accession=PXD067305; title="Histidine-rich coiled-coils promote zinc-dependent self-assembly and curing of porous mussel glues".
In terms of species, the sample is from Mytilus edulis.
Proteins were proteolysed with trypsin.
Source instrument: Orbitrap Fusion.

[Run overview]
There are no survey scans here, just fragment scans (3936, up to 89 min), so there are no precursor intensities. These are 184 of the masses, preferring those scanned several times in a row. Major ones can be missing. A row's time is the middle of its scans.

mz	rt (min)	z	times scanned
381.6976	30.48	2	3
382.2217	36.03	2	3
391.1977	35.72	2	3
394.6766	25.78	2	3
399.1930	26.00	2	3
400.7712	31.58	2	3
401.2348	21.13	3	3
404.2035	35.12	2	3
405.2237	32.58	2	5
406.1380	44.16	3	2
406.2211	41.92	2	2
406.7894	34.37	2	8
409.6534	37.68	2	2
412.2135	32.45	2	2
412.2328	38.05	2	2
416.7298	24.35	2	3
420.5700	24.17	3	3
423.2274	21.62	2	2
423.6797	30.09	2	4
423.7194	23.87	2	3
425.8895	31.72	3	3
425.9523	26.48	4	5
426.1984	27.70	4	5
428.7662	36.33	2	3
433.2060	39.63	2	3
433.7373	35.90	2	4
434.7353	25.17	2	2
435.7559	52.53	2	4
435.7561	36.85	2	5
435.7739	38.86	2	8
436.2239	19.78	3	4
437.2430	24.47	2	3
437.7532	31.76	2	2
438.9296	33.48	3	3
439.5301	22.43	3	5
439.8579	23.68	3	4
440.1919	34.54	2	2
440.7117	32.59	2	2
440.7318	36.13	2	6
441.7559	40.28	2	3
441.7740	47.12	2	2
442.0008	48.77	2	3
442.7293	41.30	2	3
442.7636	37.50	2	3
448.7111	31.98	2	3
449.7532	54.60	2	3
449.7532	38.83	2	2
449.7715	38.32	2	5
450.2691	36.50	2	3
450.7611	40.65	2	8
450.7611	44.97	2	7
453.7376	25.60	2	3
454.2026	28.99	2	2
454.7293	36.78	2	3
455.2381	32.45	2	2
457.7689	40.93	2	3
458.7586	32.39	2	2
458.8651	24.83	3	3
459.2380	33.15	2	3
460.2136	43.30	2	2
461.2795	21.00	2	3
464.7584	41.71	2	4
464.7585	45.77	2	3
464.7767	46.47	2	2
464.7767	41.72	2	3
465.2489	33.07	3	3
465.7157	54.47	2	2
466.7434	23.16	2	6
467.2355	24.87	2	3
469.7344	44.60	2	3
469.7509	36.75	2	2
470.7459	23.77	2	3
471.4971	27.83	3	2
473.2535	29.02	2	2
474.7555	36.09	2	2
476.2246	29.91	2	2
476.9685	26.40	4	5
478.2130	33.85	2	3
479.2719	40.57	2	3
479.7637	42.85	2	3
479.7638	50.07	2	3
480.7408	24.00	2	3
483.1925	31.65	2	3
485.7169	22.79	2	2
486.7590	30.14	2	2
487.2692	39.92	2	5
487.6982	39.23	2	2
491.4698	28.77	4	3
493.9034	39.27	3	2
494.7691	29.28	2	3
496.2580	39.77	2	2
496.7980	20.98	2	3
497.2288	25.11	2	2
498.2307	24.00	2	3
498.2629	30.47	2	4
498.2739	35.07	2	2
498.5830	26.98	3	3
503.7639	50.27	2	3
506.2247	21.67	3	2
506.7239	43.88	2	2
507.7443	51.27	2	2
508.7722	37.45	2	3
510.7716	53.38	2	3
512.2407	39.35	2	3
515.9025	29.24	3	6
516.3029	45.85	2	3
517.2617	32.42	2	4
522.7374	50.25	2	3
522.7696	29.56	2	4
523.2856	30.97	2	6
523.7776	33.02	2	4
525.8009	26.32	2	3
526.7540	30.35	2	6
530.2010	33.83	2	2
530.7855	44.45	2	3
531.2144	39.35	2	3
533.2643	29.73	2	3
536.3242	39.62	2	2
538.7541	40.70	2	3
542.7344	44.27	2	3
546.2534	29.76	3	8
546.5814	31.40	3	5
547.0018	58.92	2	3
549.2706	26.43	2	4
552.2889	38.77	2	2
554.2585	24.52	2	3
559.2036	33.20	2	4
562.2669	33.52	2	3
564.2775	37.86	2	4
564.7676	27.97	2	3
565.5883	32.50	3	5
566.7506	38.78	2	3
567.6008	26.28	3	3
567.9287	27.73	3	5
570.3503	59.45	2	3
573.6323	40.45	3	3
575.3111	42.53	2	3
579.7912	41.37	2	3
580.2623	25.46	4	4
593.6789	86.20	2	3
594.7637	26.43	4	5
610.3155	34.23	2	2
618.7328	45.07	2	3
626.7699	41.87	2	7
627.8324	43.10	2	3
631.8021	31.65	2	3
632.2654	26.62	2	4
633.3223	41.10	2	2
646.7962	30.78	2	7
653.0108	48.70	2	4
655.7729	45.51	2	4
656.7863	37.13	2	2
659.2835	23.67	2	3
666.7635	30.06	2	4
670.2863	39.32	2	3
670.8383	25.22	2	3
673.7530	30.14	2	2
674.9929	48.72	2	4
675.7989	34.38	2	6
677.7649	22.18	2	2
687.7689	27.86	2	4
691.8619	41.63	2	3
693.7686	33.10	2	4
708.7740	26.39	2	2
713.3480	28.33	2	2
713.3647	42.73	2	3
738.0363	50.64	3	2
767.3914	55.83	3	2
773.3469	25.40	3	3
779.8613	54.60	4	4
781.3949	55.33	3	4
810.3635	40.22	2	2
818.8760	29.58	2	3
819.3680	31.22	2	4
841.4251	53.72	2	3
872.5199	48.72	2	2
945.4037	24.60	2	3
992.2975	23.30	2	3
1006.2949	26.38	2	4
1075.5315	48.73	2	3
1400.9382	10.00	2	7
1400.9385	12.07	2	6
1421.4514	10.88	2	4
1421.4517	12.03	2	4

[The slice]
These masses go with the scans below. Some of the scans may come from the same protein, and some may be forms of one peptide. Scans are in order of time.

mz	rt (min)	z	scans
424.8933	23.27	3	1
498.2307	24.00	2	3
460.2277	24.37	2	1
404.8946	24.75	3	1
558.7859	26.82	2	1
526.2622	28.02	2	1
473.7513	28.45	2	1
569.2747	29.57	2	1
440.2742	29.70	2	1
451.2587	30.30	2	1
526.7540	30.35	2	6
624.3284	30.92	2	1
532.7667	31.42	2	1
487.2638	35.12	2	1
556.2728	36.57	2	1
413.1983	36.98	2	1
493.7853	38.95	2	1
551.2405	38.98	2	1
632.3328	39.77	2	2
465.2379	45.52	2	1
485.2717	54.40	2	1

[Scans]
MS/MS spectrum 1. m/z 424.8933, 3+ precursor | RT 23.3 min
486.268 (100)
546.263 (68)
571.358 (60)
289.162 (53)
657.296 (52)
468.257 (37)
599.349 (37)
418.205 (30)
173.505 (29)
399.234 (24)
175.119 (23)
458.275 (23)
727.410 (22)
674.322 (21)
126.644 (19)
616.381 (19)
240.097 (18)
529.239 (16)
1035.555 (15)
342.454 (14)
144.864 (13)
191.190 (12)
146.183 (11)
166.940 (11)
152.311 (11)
Peak assignments:
* 175.119 = y1
* 289.162 = y2
* 418.205 = y3
* 546.263 = y4
* 674.322 = y5
* 399.234 = b3
* 486.268 = b4
* 599.349 = b5
* 727.410 = b6
* 529.239 = y4-NH3
* 657.296 = y5-NH3
* 468.257 = b4-H2O
* 458.275 = a4
* 571.358 = a5
Peptide candidates:
1. RIESLQQENR, probability 0.99
From: CCDC6 (MEDL_52665, A0A8S3UD39)

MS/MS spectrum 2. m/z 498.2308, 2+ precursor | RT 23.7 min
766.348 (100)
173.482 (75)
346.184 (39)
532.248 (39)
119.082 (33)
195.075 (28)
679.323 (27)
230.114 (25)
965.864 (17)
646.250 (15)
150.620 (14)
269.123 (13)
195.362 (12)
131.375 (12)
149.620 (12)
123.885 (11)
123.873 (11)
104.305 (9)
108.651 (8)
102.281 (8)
Peak assignments:
* 346.184 = y3
* 532.248 = y5
* 679.323 = y6
* 766.348 = y7
* 230.114 = b2
Peptide candidates:
1. TQSFAN[+0.9840]GNR, probability 0.98
From: VWFA domain-containing protein (MEDL_33389, A0A8S3SHF2)

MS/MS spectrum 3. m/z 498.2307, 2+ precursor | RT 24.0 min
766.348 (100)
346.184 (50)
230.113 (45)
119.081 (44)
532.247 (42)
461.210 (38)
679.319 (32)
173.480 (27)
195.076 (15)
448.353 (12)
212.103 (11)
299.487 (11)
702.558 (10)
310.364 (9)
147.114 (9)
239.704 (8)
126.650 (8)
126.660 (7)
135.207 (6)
The same precursor as scan 2 and at about the same time. Shared peaks include scan 2's b2, y3, y5, y6 and y7.
Peak assignments:
* 346.184 = y3
* 461.210 = y4
* 532.247 = y5
* 679.319 = y6
* 766.348 = y7
* 230.113 = b2
* 212.103 = b2-H2O
Peptide candidates:
1. TQSFAN[+0.9840]GNR, probability 0.98
From: VWFA domain-containing protein (MEDL_33389, A0A8S3SHF2)

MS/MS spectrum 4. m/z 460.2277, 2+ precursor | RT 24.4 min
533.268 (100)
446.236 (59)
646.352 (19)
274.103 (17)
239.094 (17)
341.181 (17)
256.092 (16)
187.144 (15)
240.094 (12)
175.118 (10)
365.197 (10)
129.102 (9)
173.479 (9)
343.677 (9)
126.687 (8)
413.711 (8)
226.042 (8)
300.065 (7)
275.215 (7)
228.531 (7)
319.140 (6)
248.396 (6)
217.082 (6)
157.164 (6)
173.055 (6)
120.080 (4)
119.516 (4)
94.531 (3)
Peak assignments:
* 175.118 = y1
* 446.236 = y4
* 533.268 = y5
* 646.352 = y6
* 173.055 = b2
* 274.103 = b3
* 365.197 = y7-H2O^2
* 256.092 = b3-H2O
* 217.082 = internal DT
Peptide candidates:
1. GDTLSPSSR, probability 0.99
From: ANK (MEDL_67026, A0A8S3VL63)

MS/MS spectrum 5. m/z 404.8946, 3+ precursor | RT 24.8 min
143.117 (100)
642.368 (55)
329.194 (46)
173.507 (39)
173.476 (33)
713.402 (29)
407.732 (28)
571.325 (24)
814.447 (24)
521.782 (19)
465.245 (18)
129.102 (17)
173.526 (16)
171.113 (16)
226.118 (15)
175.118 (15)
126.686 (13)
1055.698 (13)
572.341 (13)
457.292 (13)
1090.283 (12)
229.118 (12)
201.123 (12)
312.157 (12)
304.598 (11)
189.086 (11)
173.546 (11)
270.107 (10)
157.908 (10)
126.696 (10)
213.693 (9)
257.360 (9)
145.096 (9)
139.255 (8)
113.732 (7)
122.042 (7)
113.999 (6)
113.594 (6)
Peak assignments:
* 175.118 = y1
* 329.194 = y3
* 457.292 = y4
* 571.325 = y5
* 642.368 = y6
* 713.402 = y7
* 814.447 = y8
* 407.732 = y8^2
* 465.245 = y9^2
* 521.782 = y10^2
* 171.113 = b2
* 143.117 = a2
* 201.123 = internal LD-CO
* 229.118 = internal LD
Peptide candidates:
1. AVLDTAANKPGR, probability 0.99
From: SLC3A1 (MEDL_48134, A0A8S3TWK2)

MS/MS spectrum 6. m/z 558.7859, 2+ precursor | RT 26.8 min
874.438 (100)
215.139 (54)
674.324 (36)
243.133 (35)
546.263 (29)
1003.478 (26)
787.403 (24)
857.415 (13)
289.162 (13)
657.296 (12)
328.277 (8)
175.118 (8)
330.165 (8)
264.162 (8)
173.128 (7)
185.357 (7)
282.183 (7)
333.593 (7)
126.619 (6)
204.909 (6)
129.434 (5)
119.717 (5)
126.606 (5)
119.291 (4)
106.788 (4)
Relative to scan 1, this peptide measures about 156.10 Da lighter. Shared peaks include that scan's y1, y2, y4 and y5. Moved by the same mass: scan 1's b3 to 243.133 (b2 here), b4 to 330.165 (b3 here).
Peak assignments:
* 175.118 = y1
* 289.162 = y2
* 546.263 = y4
* 674.324 = y5
* 787.403 = y6
* 874.438 = y7
* 1003.478 = y8
* 243.133 = b2
* 330.165 = b3
* 657.296 = y5-NH3
* 857.415 = y7-NH3
* 215.139 = a2
Peptide candidates:
1. IESLQQENR, probability 0.99
From: CCDC6 (MEDL_52665, A0A8S3UD39)

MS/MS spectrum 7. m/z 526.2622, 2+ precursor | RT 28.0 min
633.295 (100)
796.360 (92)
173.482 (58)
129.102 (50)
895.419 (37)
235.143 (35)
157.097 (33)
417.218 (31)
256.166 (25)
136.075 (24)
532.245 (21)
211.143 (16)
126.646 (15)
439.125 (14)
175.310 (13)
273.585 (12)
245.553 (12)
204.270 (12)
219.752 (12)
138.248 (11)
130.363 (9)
Peak assignments:
* 417.218 = y4
* 532.245 = y5
* 633.295 = y6
* 796.360 = y7
* 895.419 = y8
* 157.097 = b2
* 256.166 = b3
* 129.102 = a2
* 136.075 = immonium Y
Peptide candidates:
1. GVVYTDANGR, probability 0.98
From: Alpha-mannosidase (MEDL_35784, A0A8S3SUM0)

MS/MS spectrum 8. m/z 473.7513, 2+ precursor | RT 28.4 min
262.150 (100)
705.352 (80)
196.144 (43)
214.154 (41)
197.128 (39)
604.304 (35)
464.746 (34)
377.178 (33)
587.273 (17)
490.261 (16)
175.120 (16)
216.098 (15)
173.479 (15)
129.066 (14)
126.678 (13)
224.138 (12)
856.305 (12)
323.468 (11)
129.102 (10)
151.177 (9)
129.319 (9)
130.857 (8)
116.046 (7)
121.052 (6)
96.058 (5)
Peak assignments:
* 175.120 = y1
* 262.150 = y2
* 377.178 = y3
* 490.261 = y4
* 604.304 = y5
* 705.352 = y6
* 587.273 = y5-NH3
* 224.138 = b2-H2O
* 214.154 = a2
* 464.746 = precursor-H2O^2
* 216.098 = internal TN
Peptide candidates:
1. QITNLDSR, probability 0.99
From: Alpha-mannosidase (MEDL_35784, A0A8S3SUM0)

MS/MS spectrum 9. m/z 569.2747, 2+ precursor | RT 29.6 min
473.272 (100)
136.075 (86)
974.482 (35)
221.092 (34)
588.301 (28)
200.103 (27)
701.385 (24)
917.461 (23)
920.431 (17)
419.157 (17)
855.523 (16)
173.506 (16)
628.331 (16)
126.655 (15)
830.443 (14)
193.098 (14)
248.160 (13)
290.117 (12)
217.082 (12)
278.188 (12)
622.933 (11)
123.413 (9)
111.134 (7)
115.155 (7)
Peak assignments:
* 248.160 = y2
* 473.272 = y4
* 588.301 = y5
* 701.385 = y6
* 917.461 = y8
* 974.482 = y9
* 221.092 = b2
* 290.117 = b3-H2O
* 419.157 = b4-H2O
* 193.098 = a2
* 217.082 = internal SE
* 136.075 = immonium Y
Peptide candidates:
1. YGSEIDPQTK, probability 0.99
From: ANK (MEDL_67026, A0A8S3VL63)

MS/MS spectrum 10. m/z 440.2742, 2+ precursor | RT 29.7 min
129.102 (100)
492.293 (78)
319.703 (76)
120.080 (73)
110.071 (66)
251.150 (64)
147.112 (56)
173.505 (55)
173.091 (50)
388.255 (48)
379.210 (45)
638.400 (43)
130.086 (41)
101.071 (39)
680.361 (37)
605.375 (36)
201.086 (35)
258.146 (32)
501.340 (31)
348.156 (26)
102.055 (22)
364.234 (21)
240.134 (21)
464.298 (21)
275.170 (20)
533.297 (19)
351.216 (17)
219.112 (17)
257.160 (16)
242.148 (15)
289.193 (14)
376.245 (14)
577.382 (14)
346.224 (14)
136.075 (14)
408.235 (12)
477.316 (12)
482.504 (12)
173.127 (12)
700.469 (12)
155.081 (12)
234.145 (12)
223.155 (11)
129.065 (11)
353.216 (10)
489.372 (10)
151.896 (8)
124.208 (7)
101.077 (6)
Peak assignments:
* 147.112 = y1
* 275.170 = y2
* 388.255 = y3
* 501.340 = y4
* 638.400 = y5
* 319.703 = y5^2
* 376.245 = y6^2
* 129.065 = b2
* 242.148 = b3
* 379.210 = b4
* 492.293 = b5
* 605.375 = b6
* 129.102 = y1-H2O
* 130.086 = y1-NH3
* 257.160 = y2-H2O
* 258.146 = y2-NH3
* 101.071 = a2
* 351.216 = a4
* 464.298 = a5
* 577.382 = a6
* 223.155 = internal IH-CO
* 251.150 = internal IH
* 364.234 = internal IHL
* 477.316 = internal IHLL
* 110.071 = immonium H
Peptide candidates:
1. GAIHLLQK, probability 0.99
From: SOD1 (MEDL_66160, A0A8S3VAE7)

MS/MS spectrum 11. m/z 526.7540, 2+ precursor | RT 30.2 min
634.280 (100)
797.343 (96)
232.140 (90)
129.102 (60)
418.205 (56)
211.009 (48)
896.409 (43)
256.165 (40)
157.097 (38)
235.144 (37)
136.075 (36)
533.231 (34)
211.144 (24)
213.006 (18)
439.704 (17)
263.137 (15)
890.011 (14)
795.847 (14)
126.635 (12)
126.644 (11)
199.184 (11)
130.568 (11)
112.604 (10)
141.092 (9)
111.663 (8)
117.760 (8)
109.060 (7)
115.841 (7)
Relative to scan 7, the neutral mass is about 0.98 Da heavier. Shared peaks include that scan's b2 and b3. Shifted by that mass: that scan's y4 to 418.205, y5 to 533.231, y6 to 634.280, y7 to 797.343, y8 to 896.409.
Peak assignments:
* 232.140 = y2
* 418.205 = y4
* 533.231 = y5
* 634.280 = y6
* 797.343 = y7
* 896.409 = y8
* 157.097 = b2
* 256.165 = b3
* 439.704 = y8-H2O^2
* 129.102 = a2
* 235.144 = internal VY-CO
* 263.137 = internal VY
* 136.075 = immonium Y
Peptide candidates:
1. GVVYTDAN[+0.9840]GR, probability 0.99
From: Alpha-mannosidase (MEDL_35784, A0A8S3SUM0)

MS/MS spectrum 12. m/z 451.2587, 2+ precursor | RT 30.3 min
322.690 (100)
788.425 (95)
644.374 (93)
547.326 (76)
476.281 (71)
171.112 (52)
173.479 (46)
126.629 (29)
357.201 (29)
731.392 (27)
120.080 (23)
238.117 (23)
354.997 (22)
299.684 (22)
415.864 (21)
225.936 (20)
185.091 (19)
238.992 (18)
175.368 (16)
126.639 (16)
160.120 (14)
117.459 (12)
Peak assignments:
* 476.281 = y4
* 547.326 = y5
* 644.374 = y6
* 322.690 = y6^2
* 788.425 = y8
* 171.112 = b2
* 357.201 = y7-H2O^2
* 185.091 = internal SP
Peptide candidates:
1. IGSPALTSR, probability 0.99
From: Serine hydroxymethyltransferase (MEDL_22741, A0A8S3RKC5)

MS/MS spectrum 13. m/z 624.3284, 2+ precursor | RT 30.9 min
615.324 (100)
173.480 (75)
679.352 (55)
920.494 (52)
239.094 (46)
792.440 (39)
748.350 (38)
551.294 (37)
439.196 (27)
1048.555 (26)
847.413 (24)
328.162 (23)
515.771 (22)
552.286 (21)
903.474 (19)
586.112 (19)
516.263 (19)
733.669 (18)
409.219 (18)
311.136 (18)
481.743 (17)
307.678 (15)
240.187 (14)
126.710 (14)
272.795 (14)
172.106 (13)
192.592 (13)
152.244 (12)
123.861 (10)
Peak assignments:
* 409.219 = y3
* 551.294 = y5
* 679.352 = y6
* 792.440 = y7
* 920.494 = y8
* 1048.555 = y9
* 328.162 = b3
* 903.474 = y8-NH3
* 516.263 = y9-NH3^2
* 311.136 = b3-NH3
* 439.196 = b4-NH3
* 172.106 = a2
* 615.324 = precursor-H2O^2
Peptide candidates:
1. QAQQLQAAYAR, probability 0.99
From: Pyruvate kinase (MEDL_53070, A0A8S3U4G4)

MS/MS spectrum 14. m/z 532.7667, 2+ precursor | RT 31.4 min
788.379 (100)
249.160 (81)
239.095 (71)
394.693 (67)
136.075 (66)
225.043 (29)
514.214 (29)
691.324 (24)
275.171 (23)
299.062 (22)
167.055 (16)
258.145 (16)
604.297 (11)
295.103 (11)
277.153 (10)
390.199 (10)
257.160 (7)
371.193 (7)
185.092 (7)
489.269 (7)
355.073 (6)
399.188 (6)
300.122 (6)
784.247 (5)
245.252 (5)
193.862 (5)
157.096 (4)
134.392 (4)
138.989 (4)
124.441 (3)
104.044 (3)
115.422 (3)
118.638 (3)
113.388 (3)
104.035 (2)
Peak assignments:
* 275.171 = y2
* 390.199 = y3
* 489.269 = y4
* 604.297 = y5
* 691.324 = y6
* 788.379 = y7
* 394.693 = y7^2
* 277.153 = b2
* 257.160 = y2-H2O
* 258.145 = y2-NH3
* 249.160 = a2
* 157.096 = internal PS-CO
* 185.092 = internal PS
* 300.122 = internal PSD
* 399.188 = internal PSDV
* 514.214 = internal PSDVD
* 136.075 = immonium Y
Peptide candidates:
1. LYPSDVDQK, probability 0.99
From: Calreticulin (MEDL_18512, A0A8S3R7D4)

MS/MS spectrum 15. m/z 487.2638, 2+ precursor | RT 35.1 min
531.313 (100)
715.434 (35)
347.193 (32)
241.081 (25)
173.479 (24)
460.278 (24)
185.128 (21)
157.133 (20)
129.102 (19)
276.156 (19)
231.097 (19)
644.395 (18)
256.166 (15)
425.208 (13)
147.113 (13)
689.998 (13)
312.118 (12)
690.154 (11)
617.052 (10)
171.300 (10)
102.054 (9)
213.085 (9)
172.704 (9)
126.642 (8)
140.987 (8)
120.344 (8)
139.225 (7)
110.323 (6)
Peak assignments:
* 147.113 = y1
* 276.156 = y2
* 347.193 = y3
* 460.278 = y4
* 531.313 = y5
* 644.395 = y6
* 715.434 = y7
* 129.102 = y1-H2O
* 241.081 = b2-H2O
* 312.118 = b3-H2O
* 102.054 = a1
* 231.097 = a2
* 157.133 = internal AI-CO
* 185.128 = internal AI
* 256.166 = internal AIA
Peptide candidates:
1. EEAIALAEK, probability 0.99
From: EEF2 (MEDL_35982, A0A8S3SWV3)

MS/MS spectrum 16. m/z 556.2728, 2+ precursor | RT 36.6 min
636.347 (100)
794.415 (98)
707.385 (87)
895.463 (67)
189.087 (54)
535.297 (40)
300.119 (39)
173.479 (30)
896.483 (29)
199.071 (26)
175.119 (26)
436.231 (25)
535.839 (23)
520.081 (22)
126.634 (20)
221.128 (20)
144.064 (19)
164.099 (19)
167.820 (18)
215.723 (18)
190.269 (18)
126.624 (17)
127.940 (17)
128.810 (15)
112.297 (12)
Peak assignments:
* 175.119 = y1
* 436.231 = y3
* 535.297 = y4
* 636.347 = y5
* 707.385 = y6
* 794.415 = y7
* 895.463 = y8
* 199.071 = b2-H2O
* 300.119 = b3-H2O
* 189.087 = a2
Peptide candidates:
1. DTTSATVNFR, probability 0.99
From: KY-like immunoglobulin-like domain-containing protein (MEDL_2362, A0A8S3PSQ7)

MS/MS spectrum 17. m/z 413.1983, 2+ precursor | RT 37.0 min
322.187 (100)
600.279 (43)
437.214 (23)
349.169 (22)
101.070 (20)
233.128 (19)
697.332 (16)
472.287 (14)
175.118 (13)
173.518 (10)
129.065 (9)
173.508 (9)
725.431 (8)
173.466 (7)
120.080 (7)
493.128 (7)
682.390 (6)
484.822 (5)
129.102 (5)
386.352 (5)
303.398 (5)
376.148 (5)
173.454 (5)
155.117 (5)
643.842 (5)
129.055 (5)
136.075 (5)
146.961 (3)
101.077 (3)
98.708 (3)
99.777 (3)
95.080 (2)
Peak assignments:
* 175.118 = y1
* 322.187 = y2
* 437.214 = y3
* 600.279 = y4
* 697.332 = y5
* 349.169 = y5^2
* 129.065 = b2
* 101.070 = a2
* 376.148 = internal PYD
* 120.080 = immonium F
* 136.075 = immonium Y
Peptide candidates:
1. GAPYDFR, probability 0.98
From: LYPLA3 (MEDL_17950, A0A8S3R9I5)

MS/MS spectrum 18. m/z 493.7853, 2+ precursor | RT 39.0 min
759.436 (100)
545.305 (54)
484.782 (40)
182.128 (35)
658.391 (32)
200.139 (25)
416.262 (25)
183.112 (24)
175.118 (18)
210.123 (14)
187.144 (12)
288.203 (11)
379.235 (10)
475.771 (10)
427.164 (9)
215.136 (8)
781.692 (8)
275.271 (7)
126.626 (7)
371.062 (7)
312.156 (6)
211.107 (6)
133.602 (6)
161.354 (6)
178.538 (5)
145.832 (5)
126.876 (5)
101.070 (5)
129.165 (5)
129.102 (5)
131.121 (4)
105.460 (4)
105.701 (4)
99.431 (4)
Peak assignments:
* 175.118 = y1
* 288.203 = y2
* 416.262 = y3
* 545.305 = y4
* 658.391 = y5
* 759.436 = y6
* 210.123 = b2-H2O
* 211.107 = b2-NH3
* 312.156 = b3-NH3
* 101.070 = a1
* 200.139 = a2
* 484.782 = precursor-H2O^2
Peptide candidates:
1. QVTLEQLR, probability 0.99
From: CCDC6 (MEDL_52665, A0A8S3UD39)

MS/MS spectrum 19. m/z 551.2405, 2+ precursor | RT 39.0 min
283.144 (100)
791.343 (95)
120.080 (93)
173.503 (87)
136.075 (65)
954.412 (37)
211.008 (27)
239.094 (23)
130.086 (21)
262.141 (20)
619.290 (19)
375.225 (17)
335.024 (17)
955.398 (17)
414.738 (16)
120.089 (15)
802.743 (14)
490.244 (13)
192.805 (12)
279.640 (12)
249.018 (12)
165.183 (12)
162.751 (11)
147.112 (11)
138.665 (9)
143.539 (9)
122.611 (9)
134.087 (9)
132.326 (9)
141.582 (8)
Peak assignments:
* 147.112 = y1
* 262.141 = y2
* 375.225 = y3
* 490.244 = y4
* 619.290 = y5
* 791.343 = y7
* 954.412 = y8
* 130.086 = y1-NH3
* 283.144 = a2
* 120.080 = immonium F
* 136.075 = immonium Y
Peptide candidates:
1. FYGDEDLDK, probability 0.99
From: Calreticulin (MEDL_18512, A0A8S3R7D4)

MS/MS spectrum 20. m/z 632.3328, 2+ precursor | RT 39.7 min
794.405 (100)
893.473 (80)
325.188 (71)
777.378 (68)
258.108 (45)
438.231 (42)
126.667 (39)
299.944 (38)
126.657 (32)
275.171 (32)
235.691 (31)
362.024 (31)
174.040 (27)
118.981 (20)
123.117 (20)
Peak assignments:
* 275.171 = y2
* 438.231 = y3
* 794.405 = y6
* 893.473 = y7
* 258.108 = b3
* 777.378 = y6-NH3
Peptide candidates:
1. EGALVQEVYQK, probability 0.99
From: Alpha-mannosidase (MEDL_35784, A0A8S3SUM0)

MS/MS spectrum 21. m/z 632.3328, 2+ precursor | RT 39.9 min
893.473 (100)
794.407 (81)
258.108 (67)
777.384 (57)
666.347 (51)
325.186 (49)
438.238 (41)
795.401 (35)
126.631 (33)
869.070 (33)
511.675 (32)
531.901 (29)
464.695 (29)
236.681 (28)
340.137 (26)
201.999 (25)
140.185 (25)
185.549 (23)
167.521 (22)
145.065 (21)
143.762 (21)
The same precursor as scan 20 and at about the same time. The peaks in common include that scan's b3, y3, y6 and y7.
Peak assignments:
* 438.238 = y3
* 666.347 = y5
* 794.407 = y6
* 893.473 = y7
* 258.108 = b3
* 777.384 = y6-NH3
Peptide candidates:
1. EGALVQEVYQK, probability 0.99
From: Alpha-mannosidase (MEDL_35784, A0A8S3SUM0)

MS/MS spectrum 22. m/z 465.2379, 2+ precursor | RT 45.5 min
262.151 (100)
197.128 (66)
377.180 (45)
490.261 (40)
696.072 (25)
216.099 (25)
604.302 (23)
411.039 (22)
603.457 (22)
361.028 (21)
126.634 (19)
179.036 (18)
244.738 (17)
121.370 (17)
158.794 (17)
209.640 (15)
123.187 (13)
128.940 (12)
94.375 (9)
Against scan 8, the neutral mass is about 17.03 Da lighter. Recurring here: scan 8's y2, y3, y4 and y5.
Peak assignments:
* 262.151 = y2
* 377.180 = y3
* 490.261 = y4
* 604.302 = y5
* 197.128 = a2
* 216.099 = internal TN
Peptide candidates:
1. [-17.0265]-QITNLDSR, probability 0.99
From: Alpha-mannosidase (MEDL_35784, A0A8S3SUM0)

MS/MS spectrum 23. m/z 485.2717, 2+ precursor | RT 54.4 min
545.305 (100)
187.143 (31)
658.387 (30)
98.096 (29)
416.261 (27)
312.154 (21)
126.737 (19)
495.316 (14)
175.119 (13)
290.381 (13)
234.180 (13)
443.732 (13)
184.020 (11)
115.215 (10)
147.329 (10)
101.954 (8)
Relative to scan 18, the neutral mass is about 17.03 Da lighter. Recurring here: that scan's y1, y3, y4 and y5.
Peak assignments:
* 175.119 = y1
* 416.261 = y3
* 545.305 = y4
* 658.387 = y5
* 312.154 = b3
Peptide candidates:
1. [-17.0265]-QVTLEQLR, probability 0.98
From: CCDC6 (MEDL_52665, A0A8S3UD39)

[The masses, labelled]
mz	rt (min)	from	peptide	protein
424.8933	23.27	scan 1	RIESLQQENR	CCDC6 (A0A8S3UD39)
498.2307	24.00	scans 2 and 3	TQSFAN[+0.9840]GNR	VWFA domain-containing protein (A0A8S3SHF2)
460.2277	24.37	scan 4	GDTLSPSSR	ANK (A0A8S3VL63)
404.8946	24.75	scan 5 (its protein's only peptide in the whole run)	AVLDTAANKPGR	SLC3A1 (A0A8S3TWK2) (rests on one peptide)
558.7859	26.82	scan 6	IESLQQENR	CCDC6 (A0A8S3UD39)
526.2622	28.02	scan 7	GVVYTDANGR	Alpha-mannosidase (A0A8S3SUM0)
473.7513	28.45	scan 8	QITNLDSR	Alpha-mannosidase (A0A8S3SUM0)
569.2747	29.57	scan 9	YGSEIDPQTK	ANK (A0A8S3VL63)
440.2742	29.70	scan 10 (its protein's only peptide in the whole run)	GAIHLLQK	SOD1 (A0A8S3VAE7) (rests on one peptide)
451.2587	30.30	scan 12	IGSPALTSR	Serine hydroxymethyltransferase (A0A8S3RKC5)
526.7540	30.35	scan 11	GVVYTDAN[+0.9840]GR	Alpha-mannosidase (A0A8S3SUM0)
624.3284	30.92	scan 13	QAQQLQAAYAR	Pyruvate kinase (A0A8S3U4G4)
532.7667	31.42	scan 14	LYPSDVDQK	Calreticulin (A0A8S3R7D4)
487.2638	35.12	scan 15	EEAIALAEK	EEF2 (A0A8S3SWV3)
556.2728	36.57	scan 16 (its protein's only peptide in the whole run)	DTTSATVNFR	KY-like immunoglobulin-like domain-containing protein (A0A8S3PSQ7) (rests on one peptide)
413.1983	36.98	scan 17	GAPYDFR	LYPLA3 (A0A8S3R9I5)
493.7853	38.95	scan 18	QVTLEQLR	CCDC6 (A0A8S3UD39)
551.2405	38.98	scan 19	FYGDEDLDK	Calreticulin (A0A8S3R7D4)
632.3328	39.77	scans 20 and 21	EGALVQEVYQK	Alpha-mannosidase (A0A8S3SUM0)
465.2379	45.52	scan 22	[-17.0265]-QITNLDSR	Alpha-mannosidase (A0A8S3SUM0)
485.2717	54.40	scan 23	[-17.0265]-QVTLEQLR	CCDC6 (A0A8S3UD39)

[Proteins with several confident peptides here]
- Scans 1, 6, 18 and 23: 3 peptides of CCDC6 (MEDL_52665, A0A8S3UD39). These scans cover residues 35-44 and 162-169 of its 412 residues.
- Scans 4 and 9: 2 peptides of ANK (MEDL_67026, A0A8S3VL63). These scans cover residues 713-722 and 990-998 of its 1274 residues.
- Scans 7, 8, 11, 20, 21 and 22: 3 peptides of Alpha-mannosidase (MEDL_35784, A0A8S3SUM0). These scans cover residues 379-386, 442-452 and 501-510 of its 942 residues.
- Scans 14 and 19: 2 peptides of Calreticulin (MEDL_18512, A0A8S3R7D4). These scans cover residues 55-63 and 112-120 of its 412 residues.